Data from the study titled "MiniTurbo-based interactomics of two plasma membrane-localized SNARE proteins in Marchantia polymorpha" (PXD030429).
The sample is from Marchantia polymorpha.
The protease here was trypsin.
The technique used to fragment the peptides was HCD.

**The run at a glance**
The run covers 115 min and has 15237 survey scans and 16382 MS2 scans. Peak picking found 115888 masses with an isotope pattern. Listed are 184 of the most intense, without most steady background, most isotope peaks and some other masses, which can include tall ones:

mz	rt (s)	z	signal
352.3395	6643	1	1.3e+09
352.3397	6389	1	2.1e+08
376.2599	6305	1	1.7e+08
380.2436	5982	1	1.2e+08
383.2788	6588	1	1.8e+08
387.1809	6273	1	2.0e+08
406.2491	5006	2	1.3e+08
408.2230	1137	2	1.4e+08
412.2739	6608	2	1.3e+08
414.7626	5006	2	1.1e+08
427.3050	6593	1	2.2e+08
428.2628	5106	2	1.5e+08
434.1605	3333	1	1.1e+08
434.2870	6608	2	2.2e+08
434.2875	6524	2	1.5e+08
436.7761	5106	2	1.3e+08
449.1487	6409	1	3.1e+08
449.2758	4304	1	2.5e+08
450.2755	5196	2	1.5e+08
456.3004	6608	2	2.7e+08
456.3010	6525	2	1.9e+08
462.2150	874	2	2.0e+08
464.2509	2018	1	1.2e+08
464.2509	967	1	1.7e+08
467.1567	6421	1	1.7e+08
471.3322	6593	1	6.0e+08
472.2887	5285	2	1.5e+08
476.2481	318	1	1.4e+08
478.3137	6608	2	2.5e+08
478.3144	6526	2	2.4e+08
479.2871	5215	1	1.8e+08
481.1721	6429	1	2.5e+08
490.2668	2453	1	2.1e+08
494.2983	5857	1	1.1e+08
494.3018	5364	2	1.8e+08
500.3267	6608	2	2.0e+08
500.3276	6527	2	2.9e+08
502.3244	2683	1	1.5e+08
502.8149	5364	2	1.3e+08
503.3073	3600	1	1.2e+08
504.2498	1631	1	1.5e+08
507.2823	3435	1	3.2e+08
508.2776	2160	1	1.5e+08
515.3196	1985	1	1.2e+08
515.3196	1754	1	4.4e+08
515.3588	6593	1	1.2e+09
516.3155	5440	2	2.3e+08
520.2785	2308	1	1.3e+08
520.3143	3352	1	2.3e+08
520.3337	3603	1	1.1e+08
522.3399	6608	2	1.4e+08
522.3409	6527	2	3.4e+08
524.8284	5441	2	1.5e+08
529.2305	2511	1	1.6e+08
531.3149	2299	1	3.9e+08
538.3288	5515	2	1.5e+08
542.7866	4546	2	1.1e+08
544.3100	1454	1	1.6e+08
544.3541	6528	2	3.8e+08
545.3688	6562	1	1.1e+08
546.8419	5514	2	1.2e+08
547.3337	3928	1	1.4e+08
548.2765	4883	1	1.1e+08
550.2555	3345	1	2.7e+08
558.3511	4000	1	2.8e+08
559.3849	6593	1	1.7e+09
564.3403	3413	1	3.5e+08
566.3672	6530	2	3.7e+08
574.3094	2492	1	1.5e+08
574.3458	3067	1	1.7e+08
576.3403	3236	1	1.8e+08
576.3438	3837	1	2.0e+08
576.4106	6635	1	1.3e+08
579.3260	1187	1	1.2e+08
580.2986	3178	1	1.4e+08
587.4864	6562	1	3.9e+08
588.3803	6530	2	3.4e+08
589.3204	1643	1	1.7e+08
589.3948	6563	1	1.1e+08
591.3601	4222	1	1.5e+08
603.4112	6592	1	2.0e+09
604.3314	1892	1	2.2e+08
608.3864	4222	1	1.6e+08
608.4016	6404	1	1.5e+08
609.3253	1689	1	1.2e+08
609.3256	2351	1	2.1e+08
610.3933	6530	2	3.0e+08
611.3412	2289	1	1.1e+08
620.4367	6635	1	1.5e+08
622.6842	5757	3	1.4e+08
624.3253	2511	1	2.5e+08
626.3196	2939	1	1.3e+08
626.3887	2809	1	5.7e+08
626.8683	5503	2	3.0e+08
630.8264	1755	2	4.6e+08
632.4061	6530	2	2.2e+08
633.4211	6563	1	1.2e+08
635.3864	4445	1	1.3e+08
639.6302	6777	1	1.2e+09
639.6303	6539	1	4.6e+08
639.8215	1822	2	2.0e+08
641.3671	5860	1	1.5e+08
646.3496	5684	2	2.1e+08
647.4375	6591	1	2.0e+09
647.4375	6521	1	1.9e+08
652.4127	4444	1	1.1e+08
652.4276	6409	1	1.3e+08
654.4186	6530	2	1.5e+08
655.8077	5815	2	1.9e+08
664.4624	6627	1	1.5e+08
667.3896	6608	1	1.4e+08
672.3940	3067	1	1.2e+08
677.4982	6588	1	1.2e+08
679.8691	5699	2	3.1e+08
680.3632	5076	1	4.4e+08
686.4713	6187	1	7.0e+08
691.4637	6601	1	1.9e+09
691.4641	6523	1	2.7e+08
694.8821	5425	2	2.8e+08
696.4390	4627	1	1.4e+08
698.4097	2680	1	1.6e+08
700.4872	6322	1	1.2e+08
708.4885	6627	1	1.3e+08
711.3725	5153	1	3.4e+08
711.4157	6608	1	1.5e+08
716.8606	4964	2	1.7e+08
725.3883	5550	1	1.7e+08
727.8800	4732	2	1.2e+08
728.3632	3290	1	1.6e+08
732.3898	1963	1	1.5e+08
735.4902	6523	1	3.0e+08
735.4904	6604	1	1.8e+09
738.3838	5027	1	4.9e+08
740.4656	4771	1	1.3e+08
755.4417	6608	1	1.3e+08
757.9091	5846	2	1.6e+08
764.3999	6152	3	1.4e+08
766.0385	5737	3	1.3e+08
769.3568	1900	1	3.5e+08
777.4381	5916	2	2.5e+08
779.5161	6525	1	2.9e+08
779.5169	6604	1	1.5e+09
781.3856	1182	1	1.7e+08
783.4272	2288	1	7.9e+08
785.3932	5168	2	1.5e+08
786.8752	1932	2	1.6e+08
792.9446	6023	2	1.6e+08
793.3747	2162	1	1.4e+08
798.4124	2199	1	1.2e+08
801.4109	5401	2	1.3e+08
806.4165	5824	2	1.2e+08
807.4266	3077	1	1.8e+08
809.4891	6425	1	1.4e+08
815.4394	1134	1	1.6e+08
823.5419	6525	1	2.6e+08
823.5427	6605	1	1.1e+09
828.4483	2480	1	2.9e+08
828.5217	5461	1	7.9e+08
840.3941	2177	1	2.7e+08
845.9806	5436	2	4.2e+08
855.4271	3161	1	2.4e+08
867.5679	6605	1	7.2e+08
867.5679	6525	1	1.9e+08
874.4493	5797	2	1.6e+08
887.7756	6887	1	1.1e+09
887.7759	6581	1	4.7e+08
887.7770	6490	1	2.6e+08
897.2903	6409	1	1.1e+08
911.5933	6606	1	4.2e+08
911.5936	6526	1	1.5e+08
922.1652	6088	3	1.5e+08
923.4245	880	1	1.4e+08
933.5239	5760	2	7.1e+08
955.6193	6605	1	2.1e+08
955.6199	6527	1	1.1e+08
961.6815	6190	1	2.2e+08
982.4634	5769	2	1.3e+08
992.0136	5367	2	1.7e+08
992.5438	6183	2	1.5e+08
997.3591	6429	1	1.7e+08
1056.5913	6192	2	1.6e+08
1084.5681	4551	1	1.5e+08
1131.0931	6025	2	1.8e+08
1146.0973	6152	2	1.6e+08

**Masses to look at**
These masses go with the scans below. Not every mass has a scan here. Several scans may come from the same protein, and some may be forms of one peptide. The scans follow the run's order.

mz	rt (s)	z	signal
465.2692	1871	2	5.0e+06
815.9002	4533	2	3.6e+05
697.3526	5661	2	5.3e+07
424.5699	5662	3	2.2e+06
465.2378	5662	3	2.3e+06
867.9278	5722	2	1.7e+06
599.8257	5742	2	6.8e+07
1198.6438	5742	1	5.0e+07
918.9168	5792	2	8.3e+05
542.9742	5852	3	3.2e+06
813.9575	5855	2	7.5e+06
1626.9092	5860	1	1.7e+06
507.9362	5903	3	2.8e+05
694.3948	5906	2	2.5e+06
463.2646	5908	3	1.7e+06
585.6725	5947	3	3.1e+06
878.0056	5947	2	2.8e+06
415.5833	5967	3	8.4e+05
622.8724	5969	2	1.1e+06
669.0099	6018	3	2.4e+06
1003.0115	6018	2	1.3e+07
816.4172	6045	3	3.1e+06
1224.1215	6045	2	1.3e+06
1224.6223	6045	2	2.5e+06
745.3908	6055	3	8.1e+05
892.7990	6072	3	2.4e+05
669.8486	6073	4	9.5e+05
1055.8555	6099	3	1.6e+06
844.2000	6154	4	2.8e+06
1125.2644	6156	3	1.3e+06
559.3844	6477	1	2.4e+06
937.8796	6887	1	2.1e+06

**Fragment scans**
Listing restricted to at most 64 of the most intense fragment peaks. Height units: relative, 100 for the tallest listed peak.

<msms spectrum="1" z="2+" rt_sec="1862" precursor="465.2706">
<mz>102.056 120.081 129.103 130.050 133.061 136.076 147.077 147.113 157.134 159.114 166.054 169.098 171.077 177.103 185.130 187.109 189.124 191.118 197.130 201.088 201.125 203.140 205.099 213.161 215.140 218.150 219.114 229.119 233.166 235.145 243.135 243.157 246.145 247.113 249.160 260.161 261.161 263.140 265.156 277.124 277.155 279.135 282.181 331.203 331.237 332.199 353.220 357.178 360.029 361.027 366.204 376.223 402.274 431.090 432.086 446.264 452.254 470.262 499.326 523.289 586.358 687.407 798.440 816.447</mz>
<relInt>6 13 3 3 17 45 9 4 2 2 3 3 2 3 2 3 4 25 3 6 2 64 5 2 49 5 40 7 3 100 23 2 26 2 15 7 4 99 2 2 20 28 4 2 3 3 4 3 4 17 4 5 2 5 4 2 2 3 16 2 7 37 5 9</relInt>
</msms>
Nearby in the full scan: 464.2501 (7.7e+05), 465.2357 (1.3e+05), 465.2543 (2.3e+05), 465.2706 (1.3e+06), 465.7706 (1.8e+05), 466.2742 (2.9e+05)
Explained peaks: 215.140 [a_2], 687.407 [y_7], 243.135 [b_2], 499.326 [y_5], 816.447 [y_8], 586.358 [y_6], 102.056 [E immonium], 218.150 [y_2], 798.440 [y_8-H2O], 147.113 [y_1], 331.237 [y_3], 129.103 [y_1-H2O], 402.274 [y_4], 201.125 [y_2-NH3]
Candidates:
* LETSPALAK | 99%
Protein: C-CAP/cofactor C-like domain-containing protein (AXG93_613s1030, A0A176VNS2)

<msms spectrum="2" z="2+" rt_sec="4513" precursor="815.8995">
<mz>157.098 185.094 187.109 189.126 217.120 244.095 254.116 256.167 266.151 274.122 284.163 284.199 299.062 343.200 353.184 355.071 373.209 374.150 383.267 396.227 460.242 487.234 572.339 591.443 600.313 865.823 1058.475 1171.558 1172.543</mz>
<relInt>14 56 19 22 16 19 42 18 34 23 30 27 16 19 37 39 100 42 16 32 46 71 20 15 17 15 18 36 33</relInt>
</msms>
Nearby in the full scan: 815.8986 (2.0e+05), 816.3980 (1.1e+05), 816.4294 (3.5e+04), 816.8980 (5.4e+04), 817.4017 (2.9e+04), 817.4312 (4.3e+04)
Explained peaks: 373.209 [y_4], 460.242 [y_5], 1171.558 [b_12], 266.151 [int(PSV-H2O)], 284.163 [int(PSV)], 189.126 [y_2], 244.095 [b_2], 343.200 [int(KVD)], 1058.475 [b_11]
Candidates:
* ENAKVDSADGAISPSVA | 90%
Protein: C-CAP/cofactor C-like domain-containing protein (AXG93_613s1030, A0A176VNS2)

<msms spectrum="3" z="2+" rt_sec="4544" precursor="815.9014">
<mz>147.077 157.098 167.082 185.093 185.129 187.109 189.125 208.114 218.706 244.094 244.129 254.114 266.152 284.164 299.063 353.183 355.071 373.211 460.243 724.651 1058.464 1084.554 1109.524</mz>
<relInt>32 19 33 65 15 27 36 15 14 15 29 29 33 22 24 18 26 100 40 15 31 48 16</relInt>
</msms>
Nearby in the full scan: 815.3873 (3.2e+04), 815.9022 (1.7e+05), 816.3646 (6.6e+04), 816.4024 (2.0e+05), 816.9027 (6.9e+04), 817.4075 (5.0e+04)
Same precursor as scan 2. Shared peaks include that scan's b_2, y_2, y_4 and y_5.
Explained peaks: 373.211 [y_4], 460.243 [y_5], 189.125 [y_2], 266.152 [int(PSV-H2O)], 284.164 [int(PSV)], 244.094 [b_2]
Candidates:
* ENAKVDSADGAISPSVA | 90%
Protein: C-CAP/cofactor C-like domain-containing protein (AXG93_613s1030, A0A176VNS2)

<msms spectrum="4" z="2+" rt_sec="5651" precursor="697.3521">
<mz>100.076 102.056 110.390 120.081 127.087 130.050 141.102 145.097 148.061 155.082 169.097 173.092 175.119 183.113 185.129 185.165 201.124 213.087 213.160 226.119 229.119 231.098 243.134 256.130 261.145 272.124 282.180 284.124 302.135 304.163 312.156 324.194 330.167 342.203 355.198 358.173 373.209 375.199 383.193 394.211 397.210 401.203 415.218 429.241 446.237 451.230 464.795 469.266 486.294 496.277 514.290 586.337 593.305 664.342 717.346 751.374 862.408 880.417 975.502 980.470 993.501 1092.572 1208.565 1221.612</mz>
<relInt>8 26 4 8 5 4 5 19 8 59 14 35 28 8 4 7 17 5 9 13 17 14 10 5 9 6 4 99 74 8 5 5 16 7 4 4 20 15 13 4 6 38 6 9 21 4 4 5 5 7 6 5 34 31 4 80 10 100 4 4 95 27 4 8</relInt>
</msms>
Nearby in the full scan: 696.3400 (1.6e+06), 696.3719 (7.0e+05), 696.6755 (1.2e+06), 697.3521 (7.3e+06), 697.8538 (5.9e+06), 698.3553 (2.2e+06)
Explained peaks: 880.417 [y_8], 284.124 [b_3-H2O], 993.501 [y_9], 751.374 [y_7], 302.135 [b_3], 155.082 [b_2-H2O], 401.203 [b_4], 173.092 [b_2], 593.305 [y_5], 664.342 [y_6], 175.119 [y_1], 1092.572 [y_10], 102.056 [E immonium], 446.237 [y_4], 373.209 [a_4], 145.097 [a_2], 229.119 [int(EV)], 201.124 [int(EV-CO)], 330.167 [int(TEV)], 375.199 [y_3], 231.098 [int(TE)], 383.193 [b_4-H2O], 862.408 [y_8-H2O], 243.134 [int(LE)], 213.160 [int(VL)], 1221.612 [y_11], 304.163 [y_2], 120.081 [F immonium], 185.165 [int(VL-CO)], 496.277 [b_5-H2O], 342.203 [int(EVL)], 272.124 [int(AAE)], 514.290 [b_5], 213.087 [int(TE-H2O)], 324.194 [int(EVL-H2O)], 486.294 [a_5], 312.156 [int(TEV-H2O)], 358.173 [y_3-NH3]
Candidates:
* ATEVLESAFAAER | 99%
Protein: C-CAP/cofactor C-like domain-containing protein (AXG93_613s1030, A0A176VNS2)

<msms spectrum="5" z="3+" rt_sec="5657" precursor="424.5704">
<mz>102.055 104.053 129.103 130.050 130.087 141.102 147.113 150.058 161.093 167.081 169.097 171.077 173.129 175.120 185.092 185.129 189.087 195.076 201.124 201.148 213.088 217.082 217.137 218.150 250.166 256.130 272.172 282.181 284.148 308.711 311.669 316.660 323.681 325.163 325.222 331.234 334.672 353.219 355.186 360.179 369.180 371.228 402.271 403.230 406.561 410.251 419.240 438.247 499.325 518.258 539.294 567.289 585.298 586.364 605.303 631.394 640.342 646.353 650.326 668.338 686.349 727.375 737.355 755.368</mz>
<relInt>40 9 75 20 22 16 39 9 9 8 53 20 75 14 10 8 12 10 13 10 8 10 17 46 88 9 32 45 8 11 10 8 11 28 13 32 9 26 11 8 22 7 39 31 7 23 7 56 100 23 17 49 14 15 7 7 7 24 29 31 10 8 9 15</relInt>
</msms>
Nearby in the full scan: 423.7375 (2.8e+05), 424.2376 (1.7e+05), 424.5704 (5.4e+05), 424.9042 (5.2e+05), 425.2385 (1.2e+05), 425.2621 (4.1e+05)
Compared with scan 1, this peptide measures about 342.16 Da heavier. The peaks in common include scan 1's y_1, y_2, y_3, y_4 and y_5. Moved by the same mass: scan 1's b_2 to 585.298 (b_5 here).
Explained peaks: 499.325 [y_5], 250.166 [y_5 2+], 129.103 [y_1-H2O], 438.247 [b_4-H2O], 169.097 [int(PA)], 567.289 [b_5-H2O], 218.150 [y_2], 282.181 [int(PAL)], 102.055 [a_1], 402.271 [y_4], 147.113 [y_1], 331.234 [y_3], 668.338 [b_6-H2O], 325.163 [b_3-H2O], 353.219 [int(PALA)], 130.087 [y_1-NH3], 171.077 [int(TS-H2O)], 141.102 [int(PA-CO)], 755.368 [b_7-H2O], 585.298 [b_5], 201.124 [y_2-NH3], 189.087 [int(TS)], 185.092 [int(SP)], 686.349 [b_6], 256.130 [int(SPA)], 161.093 [int(TS-CO)], 334.672 [b_6-H2O 2+], 185.129 [int(AL)], 284.148 [b_5-H2O 2+], 167.081 [int(SP-H2O)]
Candidates:
* EGRLETSPALAK | 99%
Protein: C-CAP/cofactor C-like domain-containing protein (AXG93_613s1030, A0A176VNS2)

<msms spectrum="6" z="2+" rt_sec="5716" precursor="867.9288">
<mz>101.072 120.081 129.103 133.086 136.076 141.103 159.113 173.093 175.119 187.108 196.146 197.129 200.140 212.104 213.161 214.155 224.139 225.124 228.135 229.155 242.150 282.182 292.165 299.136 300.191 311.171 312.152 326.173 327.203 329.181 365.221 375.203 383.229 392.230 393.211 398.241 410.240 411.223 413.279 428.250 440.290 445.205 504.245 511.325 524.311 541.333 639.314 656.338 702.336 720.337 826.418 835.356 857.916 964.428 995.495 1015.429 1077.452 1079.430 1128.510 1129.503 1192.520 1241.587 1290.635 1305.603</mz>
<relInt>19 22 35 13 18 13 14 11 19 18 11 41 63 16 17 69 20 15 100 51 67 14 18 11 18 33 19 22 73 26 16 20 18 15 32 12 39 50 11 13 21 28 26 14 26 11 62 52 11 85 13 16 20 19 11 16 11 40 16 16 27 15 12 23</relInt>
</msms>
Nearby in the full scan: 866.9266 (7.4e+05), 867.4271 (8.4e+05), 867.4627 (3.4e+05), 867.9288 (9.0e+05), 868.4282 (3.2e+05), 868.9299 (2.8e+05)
Explained peaks: 228.135 [b_2], 327.203 [b_3], 200.140 [a_2], 445.205 [y_5], 120.081 [F immonium], 440.290 [b_4], 101.072 [Q immonium], 511.325 [b_5], 1290.635 [b_11], 299.136 [int(PNS)], 702.336 [y_7], 1077.452 [y_10]
Candidates:
* NIVLAFSQC(+57.02)KEPNSAG | 80%
* something unlisted | 20%
Protein: C-CAP/cofactor C-like domain-containing protein (AXG93_613s1030, A0A176VNS2), if the peptide is right

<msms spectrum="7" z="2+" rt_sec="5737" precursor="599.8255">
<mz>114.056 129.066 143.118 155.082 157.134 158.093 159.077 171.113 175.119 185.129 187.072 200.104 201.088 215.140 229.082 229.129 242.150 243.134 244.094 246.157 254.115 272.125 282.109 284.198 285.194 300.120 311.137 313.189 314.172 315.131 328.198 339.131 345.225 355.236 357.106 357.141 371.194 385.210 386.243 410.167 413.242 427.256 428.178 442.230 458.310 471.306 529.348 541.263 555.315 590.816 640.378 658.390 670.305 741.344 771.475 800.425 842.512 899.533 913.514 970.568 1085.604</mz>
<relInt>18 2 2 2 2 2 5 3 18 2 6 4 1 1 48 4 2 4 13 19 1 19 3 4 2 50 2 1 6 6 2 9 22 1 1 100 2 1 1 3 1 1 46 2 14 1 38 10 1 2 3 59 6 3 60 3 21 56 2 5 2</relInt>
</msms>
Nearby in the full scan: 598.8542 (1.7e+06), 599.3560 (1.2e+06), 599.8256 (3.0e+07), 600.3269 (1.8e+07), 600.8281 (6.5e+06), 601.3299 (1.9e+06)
Explained peaks: 357.141 [b_4], 771.475 [y_7], 658.390 [y_6], 899.533 [y_9], 300.120 [b_3], 229.082 [b_2], 428.178 [b_5], 529.348 [y_5], 345.225 [y_3], 842.512 [y_8], 246.157 [y_2], 272.125 [a_3], 114.056 [b_1], 175.119 [y_1], 458.310 [y_4], 244.094 [int(DAG)], 541.263 [b_6], 339.131 [b_4-H2O], 187.072 [int(DA)], 670.305 [b_7], 314.172 [int(ALE)], 315.131 [int(DAGA)], 970.568 [y_10], 159.077 [int(DA-CO)], 200.104 [int(AGA)], 243.134 [int(LE)], 229.129 [y_2-NH3], 410.167 [b_5-H2O], 741.344 [b_8], 640.378 [y_6-H2O], 282.109 [b_3-H2O], 185.129 [int(AL)], 371.194 [int(GALE)], 129.066 [int(AG)], 328.198 [y_3-NH3], 158.093 [y_1-NH3], 157.134 [int(AL-CO)], 1085.604 [y_11], 242.150 [int(GAL)], 590.816 [precursor-H2O 2+], 313.189 [int(AGAL)], 201.088 [a_2], 386.243 [y_7 2+], 355.236 [int(ALVA)], 413.242 [y_8-NH3 2+], 385.210 [int(ALEA)], 427.256 [int(LEAL)], 215.140 [int(LE-CO)]
Candidates:
* (+42.01)-ADAGALEALVAR | 99%
Protein: C-CAP/cofactor C-like domain-containing protein (AXG93_613s1030, A0A176VNS2)
Probable second peptide in the scan: AVLIEEAPAKR (2+, m/z 598.85): 171.113 [b_2], 284.198 [b_3], 471.306 [y_4], 800.425 [y_7], 913.514 [y_8]

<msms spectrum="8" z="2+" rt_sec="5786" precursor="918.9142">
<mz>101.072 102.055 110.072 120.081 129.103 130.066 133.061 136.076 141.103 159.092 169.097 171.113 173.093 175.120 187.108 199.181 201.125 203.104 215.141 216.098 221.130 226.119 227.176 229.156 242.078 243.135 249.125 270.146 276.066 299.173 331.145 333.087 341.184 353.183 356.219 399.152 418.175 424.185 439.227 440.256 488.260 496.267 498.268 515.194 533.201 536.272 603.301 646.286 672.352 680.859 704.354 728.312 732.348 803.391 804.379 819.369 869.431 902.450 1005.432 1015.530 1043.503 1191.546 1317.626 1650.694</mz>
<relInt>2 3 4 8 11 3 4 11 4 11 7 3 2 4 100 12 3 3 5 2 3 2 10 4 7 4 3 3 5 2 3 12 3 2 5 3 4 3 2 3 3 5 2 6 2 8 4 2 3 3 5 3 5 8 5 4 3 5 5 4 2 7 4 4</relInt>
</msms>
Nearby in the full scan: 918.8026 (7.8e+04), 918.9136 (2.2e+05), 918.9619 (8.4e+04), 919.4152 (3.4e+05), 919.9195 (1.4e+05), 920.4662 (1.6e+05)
Explained peaks: 187.108 [y_2], 333.087 [b_3], 159.092 [W immonium], 1191.546 [y_11], 169.097 [y_2-H2O], 515.194 [b_5-H2O], 276.066 [b_2], 418.175 [int(C(+57.02)GLS)], 110.072 [H immonium], 331.145 [int(C(+57.02)GL)], 102.055 [E immonium], 488.260 [int(PGPHV)], 646.286 [b_6], 533.201 [b_5]
Candidates:
* DC(+57.02)GLSLPGPHVDESWPA | 65%
* something unlisted | 35%
Protein: C-CAP/cofactor C-like domain-containing protein (AXG93_613s1030, A0A176VNS2), if the peptide is right

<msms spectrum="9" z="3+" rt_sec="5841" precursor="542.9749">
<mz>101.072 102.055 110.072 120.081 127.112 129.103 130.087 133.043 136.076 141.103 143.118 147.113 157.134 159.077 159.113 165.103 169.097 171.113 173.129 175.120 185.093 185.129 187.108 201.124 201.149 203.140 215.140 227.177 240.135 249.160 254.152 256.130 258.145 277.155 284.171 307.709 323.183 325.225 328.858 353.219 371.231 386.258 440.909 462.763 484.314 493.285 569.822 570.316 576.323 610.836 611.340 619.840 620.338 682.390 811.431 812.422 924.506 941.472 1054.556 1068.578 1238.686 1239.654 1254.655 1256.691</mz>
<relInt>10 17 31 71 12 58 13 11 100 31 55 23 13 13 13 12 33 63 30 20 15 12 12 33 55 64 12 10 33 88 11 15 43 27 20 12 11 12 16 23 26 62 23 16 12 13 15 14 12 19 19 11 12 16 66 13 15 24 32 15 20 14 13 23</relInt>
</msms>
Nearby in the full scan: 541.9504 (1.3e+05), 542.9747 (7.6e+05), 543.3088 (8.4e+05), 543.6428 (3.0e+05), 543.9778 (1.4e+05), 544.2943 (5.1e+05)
Explained peaks: 203.140 [y_2], 171.113 [b_2], 143.118 [a_2], 258.145 [b_3], 240.135 [b_3-H2O], 371.231 [b_4], 1256.691 [b_12], 353.219 [b_4-H2O], 1238.686 [b_12-H2O], 102.055 [E immonium], 256.130 [int(SPA)], 1239.654 [b_12-NH3], 484.314 [b_5], 576.323 [b_11-H2O 2+], 620.338 [b_12-NH3 2+], 185.129 [y_2-H2O], 619.840 [b_12-H2O 2+]
Candidates:
* VASLLEGRLETSPALA | 85%
* something unlisted | 15%
Protein: C-CAP/cofactor C-like domain-containing protein (AXG93_613s1030, A0A176VNS2)

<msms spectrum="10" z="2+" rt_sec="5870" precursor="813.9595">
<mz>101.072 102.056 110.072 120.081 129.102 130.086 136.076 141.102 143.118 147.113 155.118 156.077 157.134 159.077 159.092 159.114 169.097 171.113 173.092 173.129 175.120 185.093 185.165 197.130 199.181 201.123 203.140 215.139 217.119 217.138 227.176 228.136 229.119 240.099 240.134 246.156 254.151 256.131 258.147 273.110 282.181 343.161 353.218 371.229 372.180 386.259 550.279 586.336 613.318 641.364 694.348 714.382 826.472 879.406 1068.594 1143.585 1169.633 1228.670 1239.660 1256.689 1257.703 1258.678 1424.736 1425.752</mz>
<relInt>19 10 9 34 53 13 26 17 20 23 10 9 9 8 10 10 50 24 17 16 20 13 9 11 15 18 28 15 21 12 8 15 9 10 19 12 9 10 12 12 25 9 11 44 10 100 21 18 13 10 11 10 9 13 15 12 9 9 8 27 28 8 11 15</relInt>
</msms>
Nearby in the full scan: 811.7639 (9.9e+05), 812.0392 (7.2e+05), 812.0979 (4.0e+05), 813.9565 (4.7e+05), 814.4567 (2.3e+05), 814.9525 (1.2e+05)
Same neutral mass as scan 9, at another charge and at about the same time. Recurring here: that scan's b_2, b_3, b_4, b_12 and y_2.
Explained peaks: 371.229 [b_4], 203.140 [y_2], 1256.689 [b_12], 282.181 [int(PAL)], 171.113 [b_2], 143.118 [a_2], 240.134 [b_3-H2O], 1068.594 [b_10], 258.147 [b_3], 1143.585 [y_11], 353.218 [b_4-H2O], 102.056 [E immonium], 256.131 [int(SPA)], 826.472 [b_8], 1169.633 [b_11], 1239.660 [b_12-NH3]
Candidates:
* VASLLEGRLETSPALA | 99%
Protein: C-CAP/cofactor C-like domain-containing protein (AXG93_613s1030, A0A176VNS2)

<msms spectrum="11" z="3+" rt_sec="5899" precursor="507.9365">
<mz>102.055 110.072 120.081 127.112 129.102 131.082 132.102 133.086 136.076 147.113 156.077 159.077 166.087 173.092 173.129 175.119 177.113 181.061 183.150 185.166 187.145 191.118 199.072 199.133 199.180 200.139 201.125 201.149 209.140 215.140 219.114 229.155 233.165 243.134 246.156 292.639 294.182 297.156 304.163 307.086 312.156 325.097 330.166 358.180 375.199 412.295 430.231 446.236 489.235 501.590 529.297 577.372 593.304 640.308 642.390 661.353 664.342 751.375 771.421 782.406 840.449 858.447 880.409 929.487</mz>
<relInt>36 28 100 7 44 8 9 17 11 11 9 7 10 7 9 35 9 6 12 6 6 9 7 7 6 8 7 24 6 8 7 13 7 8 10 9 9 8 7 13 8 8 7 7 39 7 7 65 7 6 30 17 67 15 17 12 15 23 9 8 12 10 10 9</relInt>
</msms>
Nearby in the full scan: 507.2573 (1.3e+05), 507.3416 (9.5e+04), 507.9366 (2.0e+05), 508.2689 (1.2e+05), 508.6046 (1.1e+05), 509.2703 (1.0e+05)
Relative to scan 4, the neutral mass is about 128.10 Da heavier. Shared peaks include that scan's y_1, y_2, y_3, y_4, y_5, y_6, y_7 and y_8. Moved by the same mass: scan 4's b_3 to 430.231 (b_4 here), b_4 to 529.297 (b_5 here), b_5 to 642.390 (b_6 here).
Explained peaks: 120.081 [F immonium], 593.304 [y_5], 446.236 [y_4], 375.199 [y_3], 102.055 [E immonium], 175.119 [y_1], 529.297 [b_5], 751.375 [y_7], 642.390 [b_6], 664.342 [y_6], 840.449 [b_8-H2O], 880.409 [y_8], 191.118 [int(AF-CO)], 771.421 [b_7], 929.487 [b_9], 312.156 [int(TEV-H2O)], 131.082 [int(SA-CO)], 297.156 [y_5 2+], 243.134 [int(LE)], 215.140 [int(LE-CO)], 200.139 [b_2], 173.092 [int(AT)], 219.114 [int(AF)], 304.163 [y_2], 430.231 [b_4], 159.077 [int(SA)], 330.166 [int(TEV)]
Candidates:
* KATEVLESAFAAER | 99%
Protein: C-CAP/cofactor C-like domain-containing protein (AXG93_613s1030, A0A176VNS2)

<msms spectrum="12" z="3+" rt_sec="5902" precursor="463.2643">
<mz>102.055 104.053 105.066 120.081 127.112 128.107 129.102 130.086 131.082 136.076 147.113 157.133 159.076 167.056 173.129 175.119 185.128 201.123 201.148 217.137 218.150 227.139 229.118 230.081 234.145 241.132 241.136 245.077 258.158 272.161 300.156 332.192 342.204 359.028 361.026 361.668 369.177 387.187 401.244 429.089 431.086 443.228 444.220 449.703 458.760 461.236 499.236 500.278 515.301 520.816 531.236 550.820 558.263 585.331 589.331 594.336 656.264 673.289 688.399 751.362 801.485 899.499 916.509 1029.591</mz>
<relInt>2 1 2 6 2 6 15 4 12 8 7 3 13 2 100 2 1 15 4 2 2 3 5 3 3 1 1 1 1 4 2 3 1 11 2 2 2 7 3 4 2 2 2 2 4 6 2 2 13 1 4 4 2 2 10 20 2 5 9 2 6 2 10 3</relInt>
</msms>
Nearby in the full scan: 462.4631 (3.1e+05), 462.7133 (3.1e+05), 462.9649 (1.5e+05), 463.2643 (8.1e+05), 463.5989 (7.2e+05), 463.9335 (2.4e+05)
Explained peaks: 173.129 [a_2], 594.336 [y_11 2+], 129.102 [y_1-H2O], 201.123 [b_2], 159.076 [int(SA)], 515.301 [y_9 2+], 131.082 [int(SA-CO)], 589.331 [y_5], 916.509 [y_8], 688.399 [y_6], 387.187 [int(SALD)], 147.113 [y_1], 801.485 [y_7], 461.236 [y_4], 229.118 [int(LD)], 458.760 [y_8 2+], 130.086 [y_1-NH3], 272.161 [int(ISA)], 550.820 [y_10 2+], 401.244 [y_7 2+], 332.192 [y_3], 1029.591 [y_9], 157.133 [int(AL-CO)], 443.228 [y_4-H2O], 218.150 [y_2], 300.156 [int(ALD)], 102.055 [E immonium], 585.331 [y_11-H2O 2+], 185.128 [int(AL)], 342.204 [int(LDL)]
Candidates:
* SISALDLVKENAK | 99%
Protein: C-CAP/cofactor C-like domain-containing protein (AXG93_613s1030, A0A176VNS2)
Probable second peptide in the scan: TREGNDLYM(+15.99)EMKESK (4+, m/z 462.46): 234.145 [y_2], 258.158 [b_2], 444.220 [b_4], 558.263 [b_5], 673.289 [b_6], 751.362 [y_6]

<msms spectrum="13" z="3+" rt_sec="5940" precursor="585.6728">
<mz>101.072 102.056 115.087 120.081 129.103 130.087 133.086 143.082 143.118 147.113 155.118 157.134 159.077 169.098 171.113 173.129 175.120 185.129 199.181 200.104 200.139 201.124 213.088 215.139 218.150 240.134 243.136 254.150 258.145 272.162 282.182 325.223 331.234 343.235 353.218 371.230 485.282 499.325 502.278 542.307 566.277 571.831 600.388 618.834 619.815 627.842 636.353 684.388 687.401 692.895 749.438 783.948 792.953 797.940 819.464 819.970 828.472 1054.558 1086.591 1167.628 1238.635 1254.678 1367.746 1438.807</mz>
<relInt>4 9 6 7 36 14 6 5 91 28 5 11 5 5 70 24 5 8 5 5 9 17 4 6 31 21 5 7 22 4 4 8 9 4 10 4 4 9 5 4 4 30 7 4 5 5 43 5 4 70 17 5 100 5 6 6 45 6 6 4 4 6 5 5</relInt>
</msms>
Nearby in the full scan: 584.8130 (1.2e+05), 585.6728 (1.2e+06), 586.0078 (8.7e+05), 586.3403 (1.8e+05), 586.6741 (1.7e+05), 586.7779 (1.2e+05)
Against scan 10, this peptide measures about 128.09 Da heavier. Shared peaks include scan 10's b_2, b_3 and b_4. Shifted by that mass: that scan's y_2 to 331.234 (y_3 here).
Explained peaks: 792.953 [y_15 2+], 143.118 [a_2], 171.113 [b_2], 692.895 [y_13 2+], 828.472 [y_16 2+], 636.353 [y_12 2+], 129.103 [y_1-H2O], 218.150 [y_2], 571.831 [y_11 2+], 147.113 [y_1], 258.145 [b_3], 240.134 [b_3-H2O], 201.124 [y_2-NH3], 749.438 [y_14 2+], 130.087 [y_1-NH3], 157.134 [int(AL-CO)], 353.218 [b_4-H2O], 331.234 [y_3], 200.139 [y_2-H2O], 102.056 [E immonium], 499.325 [y_5], 185.129 [int(AL)], 254.150 [int(ASL-H2O)], 819.970 [y_16-H2O 2+ 13C], 215.139 [int(LE-CO)], 1254.678 [y_12-NH3], 819.464 [y_16-H2O 2+], 159.077 [int(AS)], 169.098 [int(PA)], 243.136 [int(LE)], 684.388 [y_13-NH3 2+], 1367.746 [y_13-NH3], 783.948 [y_15-H2O 2+], 627.842 [y_12-NH3 2+], 272.162 [int(ASL)], 282.182 [int(PAL)], 343.235 [a_4], 687.401 [y_7], 371.230 [b_4]
Candidates:
* VASLLEGRLETSPALAK | 99%
Protein: C-CAP/cofactor C-like domain-containing protein (AXG93_613s1030, A0A176VNS2)

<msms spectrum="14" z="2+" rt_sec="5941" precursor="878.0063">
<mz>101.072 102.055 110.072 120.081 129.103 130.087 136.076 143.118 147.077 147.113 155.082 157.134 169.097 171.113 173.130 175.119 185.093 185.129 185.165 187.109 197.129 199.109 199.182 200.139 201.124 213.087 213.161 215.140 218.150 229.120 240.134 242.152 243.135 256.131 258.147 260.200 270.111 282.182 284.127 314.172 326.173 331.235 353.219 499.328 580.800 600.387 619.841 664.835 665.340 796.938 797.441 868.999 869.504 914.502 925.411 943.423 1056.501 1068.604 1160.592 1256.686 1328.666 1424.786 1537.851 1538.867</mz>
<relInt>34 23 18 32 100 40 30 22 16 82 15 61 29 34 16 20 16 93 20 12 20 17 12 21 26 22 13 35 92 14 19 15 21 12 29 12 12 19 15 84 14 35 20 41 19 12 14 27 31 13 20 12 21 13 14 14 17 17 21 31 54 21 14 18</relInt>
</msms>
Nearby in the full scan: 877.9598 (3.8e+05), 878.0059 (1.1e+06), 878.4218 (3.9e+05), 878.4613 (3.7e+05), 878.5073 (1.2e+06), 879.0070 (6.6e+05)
Same neutral mass as scan 13, at another charge and at about the same time. The peaks in common include that scan's b_2, b_3, y_1, y_2, y_3 and y_5.
Explained peaks: 129.103 [y_1-H2O], 218.150 [y_2], 147.113 [y_1], 499.328 [y_5], 130.087 [y_1-NH3], 331.235 [y_3], 171.113 [b_2], 1256.686 [b_12], 258.147 [b_3], 201.124 [y_2-NH3], 102.055 [E immonium], 143.118 [a_2], 1424.786 [b_14], 869.504 [precursor-NH3 2+], 200.139 [y_2-H2O], 353.219 [b_4-H2O], 282.182 [int(PAL)], 240.134 [b_3-H2O], 1538.867 [b_15 13C], 1068.604 [b_10], 1537.851 [b_15], 619.841 [b_12-H2O 2+], 256.131 [int(SPA)], 868.999 [precursor-H2O 2+]
Candidates:
* VASLLEGRLETSPALAK | 90%
Protein: C-CAP/cofactor C-like domain-containing protein (AXG93_613s1030, A0A176VNS2)
Probable second peptide in the scan: AIELPDAMENAGAALIR (2+, m/z 877.96): 175.119 [y_1], 185.129 [b_2], 314.172 [b_3], 600.387 [y_6], 914.502 [y_9], 1328.666 [y_13]

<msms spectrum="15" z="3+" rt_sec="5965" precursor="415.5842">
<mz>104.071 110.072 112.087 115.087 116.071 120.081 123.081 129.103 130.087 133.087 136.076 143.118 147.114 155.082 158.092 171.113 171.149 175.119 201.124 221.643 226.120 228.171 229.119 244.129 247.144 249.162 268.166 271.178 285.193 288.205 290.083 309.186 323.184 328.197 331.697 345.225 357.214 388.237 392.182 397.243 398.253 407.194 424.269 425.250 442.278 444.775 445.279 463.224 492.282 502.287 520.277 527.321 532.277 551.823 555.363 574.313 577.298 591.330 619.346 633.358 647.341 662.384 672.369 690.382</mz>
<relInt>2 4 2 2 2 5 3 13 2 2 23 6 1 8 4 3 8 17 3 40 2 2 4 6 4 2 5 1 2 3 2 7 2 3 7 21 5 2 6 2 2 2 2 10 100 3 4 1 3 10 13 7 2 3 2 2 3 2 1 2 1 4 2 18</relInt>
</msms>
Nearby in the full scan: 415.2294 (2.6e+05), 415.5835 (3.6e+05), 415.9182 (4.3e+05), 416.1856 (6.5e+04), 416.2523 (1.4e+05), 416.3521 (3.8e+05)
Explained peaks: 442.278 [y_4], 221.643 [y_4 2+], 136.076 [Y immonium], 345.225 [y_3], 690.382 [b_6], 175.119 [y_1], 520.277 [int(KDLY)], 425.250 [y_4-NH3], 155.082 [int(PG)], 527.321 [b_5], 244.129 [int(KD)], 143.118 [a_2], 392.182 [int(DLY)], 357.214 [int(KDL)], 268.166 [int(IPG)], 229.119 [int(DL)], 662.384 [a_6], 158.092 [y_1-NH3], 201.124 [int(DL-CO)], 288.205 [y_2], 171.113 [b_2], 328.197 [y_3-NH3], 555.363 [y_5], 112.087 [R-NH3 immonium], 424.269 [y_4-H2O], 672.369 [b_6-H2O], 228.171 [int(VK)], 271.178 [y_2-NH3]
Candidates:
* AVKDLYIPGLR | 99%
Protein: C-CAP/cofactor C-like domain-containing protein (AXG93_613s1030, A0A176VNS2)

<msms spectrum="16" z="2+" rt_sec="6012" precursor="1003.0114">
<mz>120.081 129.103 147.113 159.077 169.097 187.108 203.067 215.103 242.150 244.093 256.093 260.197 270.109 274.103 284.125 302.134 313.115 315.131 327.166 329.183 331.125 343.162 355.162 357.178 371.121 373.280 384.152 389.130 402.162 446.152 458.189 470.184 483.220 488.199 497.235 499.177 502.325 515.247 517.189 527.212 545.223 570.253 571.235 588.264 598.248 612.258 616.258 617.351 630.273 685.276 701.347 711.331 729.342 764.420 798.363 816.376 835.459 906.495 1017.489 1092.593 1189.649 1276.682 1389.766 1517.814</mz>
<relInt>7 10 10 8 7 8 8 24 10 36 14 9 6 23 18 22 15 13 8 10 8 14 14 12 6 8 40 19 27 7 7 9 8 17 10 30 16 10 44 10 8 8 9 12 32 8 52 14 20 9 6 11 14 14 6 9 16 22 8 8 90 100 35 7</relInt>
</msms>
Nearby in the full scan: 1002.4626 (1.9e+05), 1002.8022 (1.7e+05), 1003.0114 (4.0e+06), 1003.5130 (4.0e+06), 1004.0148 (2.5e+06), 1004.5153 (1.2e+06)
Explained peaks: 1276.682 [y_12], 1189.649 [y_11], 616.258 [b_7], 244.093 [int(ADG)], 1389.766 [y_13], 598.248 [b_7-H2O], 215.103 [b_2], 274.103 [int(DSA)], 906.495 [y_8], 302.134 [b_3], 389.130 [int(DSAD)], 284.125 [b_3-H2O], 488.199 [b_5], 835.459 [y_7], 502.325 [y_4], 729.342 [b_8], 355.162 [b_4-H2O], 764.420 [y_6], 256.093 [int(DSA-H2O)], 617.351 [y_5], 315.131 [int(ADGA)], 588.264 [a_7], 357.178 [int(DGAI)], 711.331 [b_8-H2O], 527.212 [b_6-H2O], 329.183 [int(GAIS)], 129.103 [y_1-H2O], 147.113 [y_1], 242.150 [int(GAI)], 260.197 [y_2], 816.376 [b_9], 470.184 [b_5-H2O], 159.077 [int(SA)], 545.223 [b_6], 1092.593 [y_10], 331.125 [int(SADG)], 187.108 [a_2], 373.280 [y_3], 203.067 [int(DS)], 1517.814 [y_15], 120.081 [F immonium], 798.363 [b_9-H2O], 701.347 [a_8]
Candidates:
* VDSADGAISPSVAAFDELLK | 99%
Protein: C-CAP/cofactor C-like domain-containing protein (AXG93_613s1030, A0A176VNS2)

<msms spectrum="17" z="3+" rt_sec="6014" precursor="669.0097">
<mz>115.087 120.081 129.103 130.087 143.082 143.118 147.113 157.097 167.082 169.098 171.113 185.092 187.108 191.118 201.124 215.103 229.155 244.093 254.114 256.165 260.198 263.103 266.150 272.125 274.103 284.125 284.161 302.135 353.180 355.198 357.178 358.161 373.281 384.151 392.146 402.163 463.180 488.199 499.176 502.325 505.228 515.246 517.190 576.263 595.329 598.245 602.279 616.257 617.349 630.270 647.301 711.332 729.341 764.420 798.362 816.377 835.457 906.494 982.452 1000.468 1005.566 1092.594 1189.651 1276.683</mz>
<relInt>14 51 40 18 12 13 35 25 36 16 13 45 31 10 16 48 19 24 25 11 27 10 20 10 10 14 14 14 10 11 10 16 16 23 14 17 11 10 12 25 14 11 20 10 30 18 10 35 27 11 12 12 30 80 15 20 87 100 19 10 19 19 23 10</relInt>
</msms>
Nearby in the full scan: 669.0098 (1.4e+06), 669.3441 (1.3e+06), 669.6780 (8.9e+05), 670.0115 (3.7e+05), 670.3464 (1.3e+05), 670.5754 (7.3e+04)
The same neutral mass as scan 16, at another charge and at about the same time. Shared peaks include scan 16's y_4, y_5, y_6, y_7, y_8, y_10, y_11 and y_12.
Explained peaks: 906.494 [y_8], 835.457 [y_7], 764.420 [y_6], 120.081 [F immonium], 215.103 [b_2], 185.092 [int(SP)], 129.103 [y_1-H2O], 167.082 [int(SP-H2O)], 616.257 [b_7], 147.113 [y_1], 187.108 [a_2], 595.329 [y_11 2+], 729.341 [b_8], 260.198 [y_2], 617.349 [y_5], 254.114 [int(SPS-H2O)], 157.097 [int(SP-CO)], 502.325 [y_4], 244.093 [int(ADG)], 1189.651 [y_11], 266.150 [int(PSV-H2O)], 816.377 [b_9], 982.452 [b_11-H2O], 1092.594 [y_10], 1005.566 [y_9], 598.245 [b_7-H2O], 130.087 [y_1-NH3], 201.124 [int(IS)], 373.281 [y_3], 358.161 [int(DEL)], 798.362 [b_9-H2O], 284.161 [int(PSV)], 284.125 [b_3-H2O], 302.135 [b_3], 505.228 [int(FDEL)], 115.087 [int(AA-CO)], 392.146 [int(FDE)], 171.113 [int(VA)], 143.118 [int(VA-CO)], 711.332 [b_8-H2O], 143.082 [int(AA)], 463.180 [int(AFDE)], 355.198 [int(PSVA)], 1276.683 [y_12], 488.199 [b_5], 274.103 [int(DSA)], 263.103 [int(FD)], 1000.468 [b_11], 357.178 [int(DGAI)], 272.125 [int(SPS)]
Candidates:
* VDSADGAISPSVAAFDELLK | 99%
Protein: C-CAP/cofactor C-like domain-containing protein (AXG93_613s1030, A0A176VNS2)

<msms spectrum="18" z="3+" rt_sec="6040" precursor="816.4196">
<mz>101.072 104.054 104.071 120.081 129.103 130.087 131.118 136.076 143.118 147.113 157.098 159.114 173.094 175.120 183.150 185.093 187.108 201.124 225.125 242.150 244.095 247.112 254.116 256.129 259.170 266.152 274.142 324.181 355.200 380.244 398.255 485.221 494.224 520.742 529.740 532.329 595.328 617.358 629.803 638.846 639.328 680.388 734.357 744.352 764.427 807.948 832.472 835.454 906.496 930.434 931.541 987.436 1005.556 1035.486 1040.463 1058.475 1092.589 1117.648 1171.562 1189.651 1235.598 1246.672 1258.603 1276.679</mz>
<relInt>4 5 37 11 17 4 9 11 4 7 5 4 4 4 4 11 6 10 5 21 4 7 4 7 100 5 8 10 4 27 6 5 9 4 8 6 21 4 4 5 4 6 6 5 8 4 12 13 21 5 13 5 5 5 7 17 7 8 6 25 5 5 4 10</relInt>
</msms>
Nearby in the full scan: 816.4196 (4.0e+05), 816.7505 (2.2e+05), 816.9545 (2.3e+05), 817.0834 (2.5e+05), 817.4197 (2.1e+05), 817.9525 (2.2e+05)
Compared with scan 16, this peptide measures about 442.23 Da heavier. Recurring here: that scan's y_1, y_5, y_6, y_7, y_8, y_10, y_11 and y_12. Shifted by that mass: scan 16's b_3 to 744.352 (b_7 here), b_5 to 930.434 (b_9 here), b_6 to 987.436 (b_10 here), b_7 to 1058.475 (b_11 here), b_8 to 1171.562 (b_12 here).
Explained peaks: 1189.651 [y_11], 595.328 [y_11 2+], 242.150 [int(GAI)], 906.496 [y_8], 1058.475 [b_11], 129.103 [y_1-H2O], 835.454 [y_7], 120.081 [F immonium], 1276.679 [y_12], 494.224 [b_10 2+], 529.740 [b_11 2+], 764.427 [y_6], 1092.589 [y_10], 1040.463 [b_11-H2O], 147.113 [y_1], 1171.562 [b_12], 744.352 [b_7], 485.221 [b_10-H2O 2+], 1005.556 [y_9], 638.846 [y_12 2+], 930.434 [b_9], 987.436 [b_10], 1258.603 [b_13], 520.742 [b_11-H2O 2+], 355.200 [int(PSVA)], 629.803 [b_13 2+], 130.087 [y_1-NH3], 617.358 [y_5], 244.095 [b_2]
Candidates:
* ENAKVDSADGAISPSVAAFDELLK | 90%
Protein: C-CAP/cofactor C-like domain-containing protein (AXG93_613s1030, A0A176VNS2)

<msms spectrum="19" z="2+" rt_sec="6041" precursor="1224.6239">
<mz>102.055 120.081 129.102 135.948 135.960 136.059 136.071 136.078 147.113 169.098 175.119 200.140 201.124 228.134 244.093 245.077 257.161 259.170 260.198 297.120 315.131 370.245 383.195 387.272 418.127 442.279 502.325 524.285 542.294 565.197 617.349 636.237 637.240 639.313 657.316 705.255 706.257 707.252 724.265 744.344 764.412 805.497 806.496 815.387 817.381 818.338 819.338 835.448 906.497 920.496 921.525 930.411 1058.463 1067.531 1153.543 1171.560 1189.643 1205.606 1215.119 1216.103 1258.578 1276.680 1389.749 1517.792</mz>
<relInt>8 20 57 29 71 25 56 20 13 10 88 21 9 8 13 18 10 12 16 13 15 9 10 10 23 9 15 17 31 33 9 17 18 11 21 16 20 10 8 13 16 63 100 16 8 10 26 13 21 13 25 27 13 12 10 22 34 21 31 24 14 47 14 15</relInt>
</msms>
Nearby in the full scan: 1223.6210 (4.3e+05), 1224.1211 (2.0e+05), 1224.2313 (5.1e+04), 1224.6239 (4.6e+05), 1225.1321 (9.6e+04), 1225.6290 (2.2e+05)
Explained peaks: 129.102 [y_1-H2O], 1276.680 [y_12], 1189.643 [y_11], 542.294 [b_5], 1215.119 [precursor-H2O 2+], 930.411 [b_9], 1171.560 [b_12], 906.497 [y_8], 657.316 [b_6], 120.081 [F immonium], 524.285 [b_5-H2O], 815.387 [b_8], 260.198 [y_2], 764.412 [y_6], 502.325 [y_4], 315.131 [b_3], 1517.792 [y_15], 1389.749 [y_13], 1258.578 [b_13], 744.344 [b_7], 297.120 [b_3-H2O], 244.093 [b_2], 835.448 [y_7], 147.113 [y_1], 1058.463 [b_11], 639.313 [b_6-H2O], 1153.543 [b_12-H2O], 617.349 [y_5], 102.055 [a_1]
Candidates:
* ENAKVDSADGAISPSVAAFDELLK selected as M+1 | 99%
Protein: C-CAP/cofactor C-like domain-containing protein (AXG93_613s1030, A0A176VNS2)

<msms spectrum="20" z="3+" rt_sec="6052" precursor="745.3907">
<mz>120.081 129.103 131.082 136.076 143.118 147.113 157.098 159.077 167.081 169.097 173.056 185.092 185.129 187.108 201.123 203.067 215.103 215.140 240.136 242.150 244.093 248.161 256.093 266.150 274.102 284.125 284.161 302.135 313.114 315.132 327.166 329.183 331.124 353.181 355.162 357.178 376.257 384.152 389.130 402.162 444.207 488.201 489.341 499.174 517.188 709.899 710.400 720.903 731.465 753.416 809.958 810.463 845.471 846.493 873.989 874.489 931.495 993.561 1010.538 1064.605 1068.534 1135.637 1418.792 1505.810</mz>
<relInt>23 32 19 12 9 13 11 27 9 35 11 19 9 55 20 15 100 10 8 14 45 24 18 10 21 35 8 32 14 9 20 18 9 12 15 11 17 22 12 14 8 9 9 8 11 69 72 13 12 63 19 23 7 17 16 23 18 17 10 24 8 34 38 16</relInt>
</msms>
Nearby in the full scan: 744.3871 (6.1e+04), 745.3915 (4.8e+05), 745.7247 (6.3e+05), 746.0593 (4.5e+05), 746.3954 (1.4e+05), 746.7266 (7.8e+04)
Against scan 16, this peptide measures about 229.14 Da heavier. The peaks in common include that scan's b_2, b_3, b_5 and y_1. Shifted by that mass: that scan's y_2 to 489.341 (y_4 here), y_4 to 731.465 (y_6 here), y_5 to 846.493 (y_7 here), y_6 to 993.561 (y_8 here), y_7 to 1064.605 (y_9 here).
Explained peaks: 215.103 [b_2], 710.400 [y_13 2+ 13C], 709.899 [y_13 2+], 753.416 [y_14 2+], 187.108 [a_2], 244.093 [int(ADG)], 1418.792 [y_13], 284.125 [b_3-H2O], 1135.637 [y_10], 302.135 [b_3], 129.103 [y_1-H2O], 159.077 [int(SA)], 1064.605 [y_9], 248.161 [y_2], 120.081 [F immonium], 810.463 [y_15 2+ 13C], 874.489 [y_17 2+ 13C], 274.102 [int(DSA)], 201.123 [int(IS)], 131.082 [int(SA-CO)], 809.958 [y_15 2+], 185.092 [int(SP)], 329.183 [int(GAIS)], 931.495 [y_18 2+], 256.093 [int(DSA-H2O)], 993.561 [y_8], 846.493 [y_7], 376.257 [y_3], 873.989 [y_17 2+], 1505.810 [y_14], 203.067 [int(DS)], 355.162 [b_4-H2O], 242.150 [int(GAI)], 147.113 [y_1], 731.465 [y_6], 389.130 [int(DSAD)], 357.178 [int(DGAI)], 173.056 [int(DG)], 157.098 [int(SP-CO)], 266.150 [int(PSV-H2O)], 1010.538 [y_20 2+], 489.341 [y_4], 315.132 [int(ADGA)], 167.081 [int(SP-H2O)], 185.129 [int(AI)], 331.124 [int(SADG)], 488.201 [b_5], 284.161 [int(PSV)], 845.471 [y_16 2+]
Candidates:
* VDSADGAISPSVAAFDELLKTK | 99%
Protein: C-CAP/cofactor C-like domain-containing protein (AXG93_613s1030, A0A176VNS2)

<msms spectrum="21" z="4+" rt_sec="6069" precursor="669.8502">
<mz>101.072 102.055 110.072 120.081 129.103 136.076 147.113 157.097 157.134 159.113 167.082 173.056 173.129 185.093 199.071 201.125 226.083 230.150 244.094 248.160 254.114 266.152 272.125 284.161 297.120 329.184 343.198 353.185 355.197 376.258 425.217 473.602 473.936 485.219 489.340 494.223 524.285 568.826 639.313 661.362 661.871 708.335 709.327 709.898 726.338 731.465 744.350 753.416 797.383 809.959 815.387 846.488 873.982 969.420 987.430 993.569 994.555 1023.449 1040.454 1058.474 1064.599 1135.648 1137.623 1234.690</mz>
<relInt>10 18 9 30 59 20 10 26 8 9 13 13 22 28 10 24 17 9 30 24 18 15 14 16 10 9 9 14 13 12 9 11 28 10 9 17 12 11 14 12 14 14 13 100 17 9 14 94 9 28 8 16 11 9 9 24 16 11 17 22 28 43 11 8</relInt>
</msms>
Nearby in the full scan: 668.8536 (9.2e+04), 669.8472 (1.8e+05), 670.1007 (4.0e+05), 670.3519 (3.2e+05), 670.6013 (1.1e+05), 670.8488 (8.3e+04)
Relative to scan 18, the neutral mass is about 229.13 Da heavier. The peaks in common include that scan's b_2, b_7, b_10, b_10 2+, b_11 and y_1. Shifted by that mass: scan 18's y_5 to 846.488 (y_7 here), y_6 to 993.569 (y_8 here), y_7 to 1064.599 (y_9 here), y_8 to 1135.648 (y_10 here), y_9 to 1234.690 (y_11 here).
Explained peaks: 709.898 [y_13 2+], 753.416 [y_14 2+], 129.103 [y_1-H2O], 1135.648 [y_10], 120.081 [F immonium], 244.094 [b_2], 809.959 [y_15 2+], 185.093 [int(SP)], 1064.599 [y_9], 157.097 [int(SP-CO)], 201.125 [int(IS)], 993.569 [y_8], 248.160 [y_2], 173.129 [int(IS-CO)], 1058.474 [b_11], 254.114 [int(SPS-H2O)], 102.055 [a_1], 1040.454 [b_11-H2O], 226.083 [b_2-H2O], 726.338 [b_7-H2O], 494.223 [b_10 2+], 284.161 [int(PSV)], 846.488 [y_7], 266.152 [int(PSV-H2O)], 272.125 [int(SPS)], 639.313 [b_6-H2O], 744.350 [b_7], 173.056 [int(DG)], 355.197 [int(PSVA)], 167.082 [int(SP-H2O)], 524.285 [b_5-H2O], 661.362 [y_12 2+], 376.258 [y_3], 873.982 [y_17 2+], 473.602 [y_13 3+], 485.219 [b_10-H2O 2+], 147.113 [y_1], 297.120 [b_3-H2O], 425.217 [b_4-H2O], 731.465 [y_6], 343.198 [int(KVD)], 987.430 [b_10], 797.383 [b_8-H2O], 329.184 [int(GAIS)], 969.420 [b_10-H2O], 230.150 [y_2-H2O], 489.340 [y_4], 1234.690 [y_11], 815.387 [b_8]
Candidates:
* ENAKVDSADGAISPSVAAFDELLKTK | 99%
Protein: C-CAP/cofactor C-like domain-containing protein (AXG93_613s1030, A0A176VNS2)

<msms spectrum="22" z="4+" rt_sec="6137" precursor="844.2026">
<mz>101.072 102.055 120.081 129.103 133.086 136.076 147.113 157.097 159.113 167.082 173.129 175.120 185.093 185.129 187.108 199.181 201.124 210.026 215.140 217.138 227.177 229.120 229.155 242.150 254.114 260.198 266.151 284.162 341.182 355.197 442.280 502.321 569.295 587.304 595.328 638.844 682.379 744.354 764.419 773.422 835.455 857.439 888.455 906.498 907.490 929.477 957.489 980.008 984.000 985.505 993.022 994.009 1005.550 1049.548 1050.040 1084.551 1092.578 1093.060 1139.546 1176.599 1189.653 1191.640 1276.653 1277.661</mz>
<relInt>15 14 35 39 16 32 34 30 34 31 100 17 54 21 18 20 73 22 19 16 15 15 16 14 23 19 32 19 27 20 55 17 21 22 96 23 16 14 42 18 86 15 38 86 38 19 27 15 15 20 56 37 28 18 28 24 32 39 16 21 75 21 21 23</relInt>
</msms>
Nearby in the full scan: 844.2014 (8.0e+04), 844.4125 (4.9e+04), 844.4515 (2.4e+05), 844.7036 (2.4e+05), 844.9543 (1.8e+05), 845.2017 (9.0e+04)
Relative to scan 18, this peptide measures about 926.54 Da heavier. Shared peaks include scan 18's y_7, y_8, y_9, y_10, y_11, y_11 2+, y_12 and y_12 2+. Moved by the same mass, divided by the ion's charge: scan 18's b_10 2+ to 957.489 (b_19 2+ here), b_11 2+ to 993.022 (b_20 2+ here), b_13 2+ to 1093.060 (b_22 2+ here).
Explained peaks: 173.129 [a_2], 595.328 [y_11 2+], 906.498 [y_8], 835.455 [y_7], 1189.653 [y_11], 201.124 [b_2], 993.022 [b_20 2+], 185.093 [int(SP)], 764.419 [y_6], 1093.060 [b_22 2+], 129.103 [y_1-H2O], 994.009 [y_20-H2O 2+], 120.081 [F immonium], 147.113 [y_1], 159.113 [int(SV-CO)], 266.151 [int(PSV-H2O)], 1092.578 [y_10], 167.082 [int(SP-H2O)], 157.097 [int(SP-CO)], 1005.550 [y_9], 341.182 [b_4-H2O], 957.489 [b_19 2+], 1084.551 [b_22-NH3 2+], 638.844 [y_12 2+], 1277.661 [y_12 13C], 587.304 [b_6], 1176.599 [b_24-NH3 2+], 185.129 [int(AL)], 1276.653 [y_12], 569.295 [b_6-H2O], 199.181 [int(LL-CO)], 355.197 [int(PSVA)], 260.198 [y_2], 284.162 [int(PSV)], 1049.548 [b_21 2+], 187.108 [int(SV)], 502.321 [y_4], 682.379 [b_7-H2O], 227.177 [int(LL)], 229.120 [int(LD)], 984.000 [b_20-H2O 2+], 102.055 [E immonium], 242.150 [int(GAI)]
Candidates:
* SISALDLVKENAKVDSADGAISPSVAAFDELLK | 90%
Protein: C-CAP/cofactor C-like domain-containing protein (AXG93_613s1030, A0A176VNS2)

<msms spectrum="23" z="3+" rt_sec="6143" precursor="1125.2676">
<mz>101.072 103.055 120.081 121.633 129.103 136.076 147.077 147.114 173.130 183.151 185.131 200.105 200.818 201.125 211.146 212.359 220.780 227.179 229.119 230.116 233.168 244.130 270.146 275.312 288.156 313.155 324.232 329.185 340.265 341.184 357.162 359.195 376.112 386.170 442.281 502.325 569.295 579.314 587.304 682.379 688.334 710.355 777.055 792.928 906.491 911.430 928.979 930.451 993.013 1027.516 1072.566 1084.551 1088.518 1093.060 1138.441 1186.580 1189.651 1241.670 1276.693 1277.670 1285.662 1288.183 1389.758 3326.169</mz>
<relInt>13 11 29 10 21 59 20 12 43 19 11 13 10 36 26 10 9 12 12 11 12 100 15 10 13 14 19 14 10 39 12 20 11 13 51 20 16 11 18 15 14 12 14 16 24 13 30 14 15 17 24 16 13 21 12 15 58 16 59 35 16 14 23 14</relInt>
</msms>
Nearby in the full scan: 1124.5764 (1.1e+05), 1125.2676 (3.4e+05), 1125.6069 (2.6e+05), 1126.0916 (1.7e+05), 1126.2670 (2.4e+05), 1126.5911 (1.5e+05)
Same neutral mass as scan 22, in a different charge state and at about the same time. Recurring here: scan 22's b_2, b_6, b_20 2+, b_22 2+, y_1, y_4, y_8 and y_11.
Explained peaks: 1276.693 [y_12], 1189.651 [y_11], 173.130 [a_2], 341.184 [b_4-H2O], 201.125 [b_2], 928.979 [b_18 2+], 120.081 [F immonium], 906.491 [y_8], 1389.758 [y_13], 129.103 [y_1-H2O], 1093.060 [b_22 2+], 359.195 [b_4], 502.325 [y_4], 587.304 [b_6], 1084.551 [b_22-NH3 2+], 569.295 [b_6-H2O], 1241.670 [b_12], 993.013 [b_20 2+], 270.146 [b_3-H2O], 682.379 [b_7-H2O], 1288.183 [y_25 2+], 329.185 [int(GAIS)], 288.156 [b_3], 229.119 [int(LD)], 147.114 [y_1]
Candidates:
* SISALDLVKENAKVDSADGAISPSVAAFDELLK | 90%
Protein: C-CAP/cofactor C-like domain-containing protein (AXG93_613s1030, A0A176VNS2)

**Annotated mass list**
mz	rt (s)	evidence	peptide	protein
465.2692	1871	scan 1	LETSPALAK	C-CAP/cofactor C-like domain-containing protein (A0A176VNS2)
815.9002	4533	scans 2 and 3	ENAKVDSADGAISPSVA	C-CAP/cofactor C-like domain-containing protein (A0A176VNS2)
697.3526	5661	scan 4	ATEVLESAFAAER	C-CAP/cofactor C-like domain-containing protein (A0A176VNS2)
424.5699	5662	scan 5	EGRLETSPALAK	C-CAP/cofactor C-like domain-containing protein (A0A176VNS2)
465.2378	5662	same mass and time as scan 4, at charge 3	ATEVLESAFAAER	C-CAP/cofactor C-like domain-containing protein (A0A176VNS2)
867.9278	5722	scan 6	NIVLAFSQC(+57.02)KEPNSAG (uncertain)	C-CAP/cofactor C-like domain-containing protein (A0A176VNS2), if the peptide is right
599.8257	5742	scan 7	(+42.01)-ADAGALEALVAR	C-CAP/cofactor C-like domain-containing protein (A0A176VNS2)
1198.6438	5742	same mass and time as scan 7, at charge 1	(+42.01)-ADAGALEALVAR	C-CAP/cofactor C-like domain-containing protein (A0A176VNS2)
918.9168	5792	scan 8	DC(+57.02)GLSLPGPHVDESWPA (uncertain)	C-CAP/cofactor C-like domain-containing protein (A0A176VNS2), if the peptide is right
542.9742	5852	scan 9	VASLLEGRLETSPALA	C-CAP/cofactor C-like domain-containing protein (A0A176VNS2)
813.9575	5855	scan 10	VASLLEGRLETSPALA	C-CAP/cofactor C-like domain-containing protein (A0A176VNS2)
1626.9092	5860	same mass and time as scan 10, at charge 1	VASLLEGRLETSPALA	C-CAP/cofactor C-like domain-containing protein (A0A176VNS2)
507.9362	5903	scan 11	KATEVLESAFAAER	C-CAP/cofactor C-like domain-containing protein (A0A176VNS2)
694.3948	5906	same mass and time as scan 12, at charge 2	SISALDLVKENAK	C-CAP/cofactor C-like domain-containing protein (A0A176VNS2)
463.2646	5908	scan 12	SISALDLVKENAK	C-CAP/cofactor C-like domain-containing protein (A0A176VNS2)
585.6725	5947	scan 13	VASLLEGRLETSPALAK	C-CAP/cofactor C-like domain-containing protein (A0A176VNS2)
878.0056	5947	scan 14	VASLLEGRLETSPALAK	C-CAP/cofactor C-like domain-containing protein (A0A176VNS2)
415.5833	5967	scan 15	AVKDLYIPGLR	C-CAP/cofactor C-like domain-containing protein (A0A176VNS2)
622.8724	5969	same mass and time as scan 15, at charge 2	AVKDLYIPGLR	C-CAP/cofactor C-like domain-containing protein (A0A176VNS2)
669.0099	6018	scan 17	VDSADGAISPSVAAFDELLK	C-CAP/cofactor C-like domain-containing protein (A0A176VNS2)
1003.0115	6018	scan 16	VDSADGAISPSVAAFDELLK	C-CAP/cofactor C-like domain-containing protein (A0A176VNS2)
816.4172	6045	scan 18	ENAKVDSADGAISPSVAAFDELLK	C-CAP/cofactor C-like domain-containing protein (A0A176VNS2)
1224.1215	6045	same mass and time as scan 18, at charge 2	ENAKVDSADGAISPSVAAFDELLK	C-CAP/cofactor C-like domain-containing protein (A0A176VNS2)
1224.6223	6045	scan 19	ENAKVDSADGAISPSVAAFDELLK selected as M+1	C-CAP/cofactor C-like domain-containing protein (A0A176VNS2)
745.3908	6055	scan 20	VDSADGAISPSVAAFDELLKTK	C-CAP/cofactor C-like domain-containing protein (A0A176VNS2)
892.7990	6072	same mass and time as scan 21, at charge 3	ENAKVDSADGAISPSVAAFDELLKTK	C-CAP/cofactor C-like domain-containing protein (A0A176VNS2)
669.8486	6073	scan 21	ENAKVDSADGAISPSVAAFDELLKTK	C-CAP/cofactor C-like domain-containing protein (A0A176VNS2)
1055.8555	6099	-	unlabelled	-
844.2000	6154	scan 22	SISALDLVKENAKVDSADGAISPSVAAFDELLK	C-CAP/cofactor C-like domain-containing protein (A0A176VNS2)
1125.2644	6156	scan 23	SISALDLVKENAKVDSADGAISPSVAAFDELLK	C-CAP/cofactor C-like domain-containing protein (A0A176VNS2)
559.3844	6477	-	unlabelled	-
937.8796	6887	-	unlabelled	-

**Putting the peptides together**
- Scans 1, 2, 3, 4, 5, 7, 9, 10, 11, 12, 13, 14, 15, 16, 17, 18, 19, 20, 21, 22 and 23: 15 peptides of C-CAP/cofactor C-like domain-containing protein (AXG93_613s1030, A0A176VNS2). These scans cover residues 2-13, 17-33, 41-75, 92-105 and 211-221 of its 520 residues. Scans 6 and 8 may belong here too.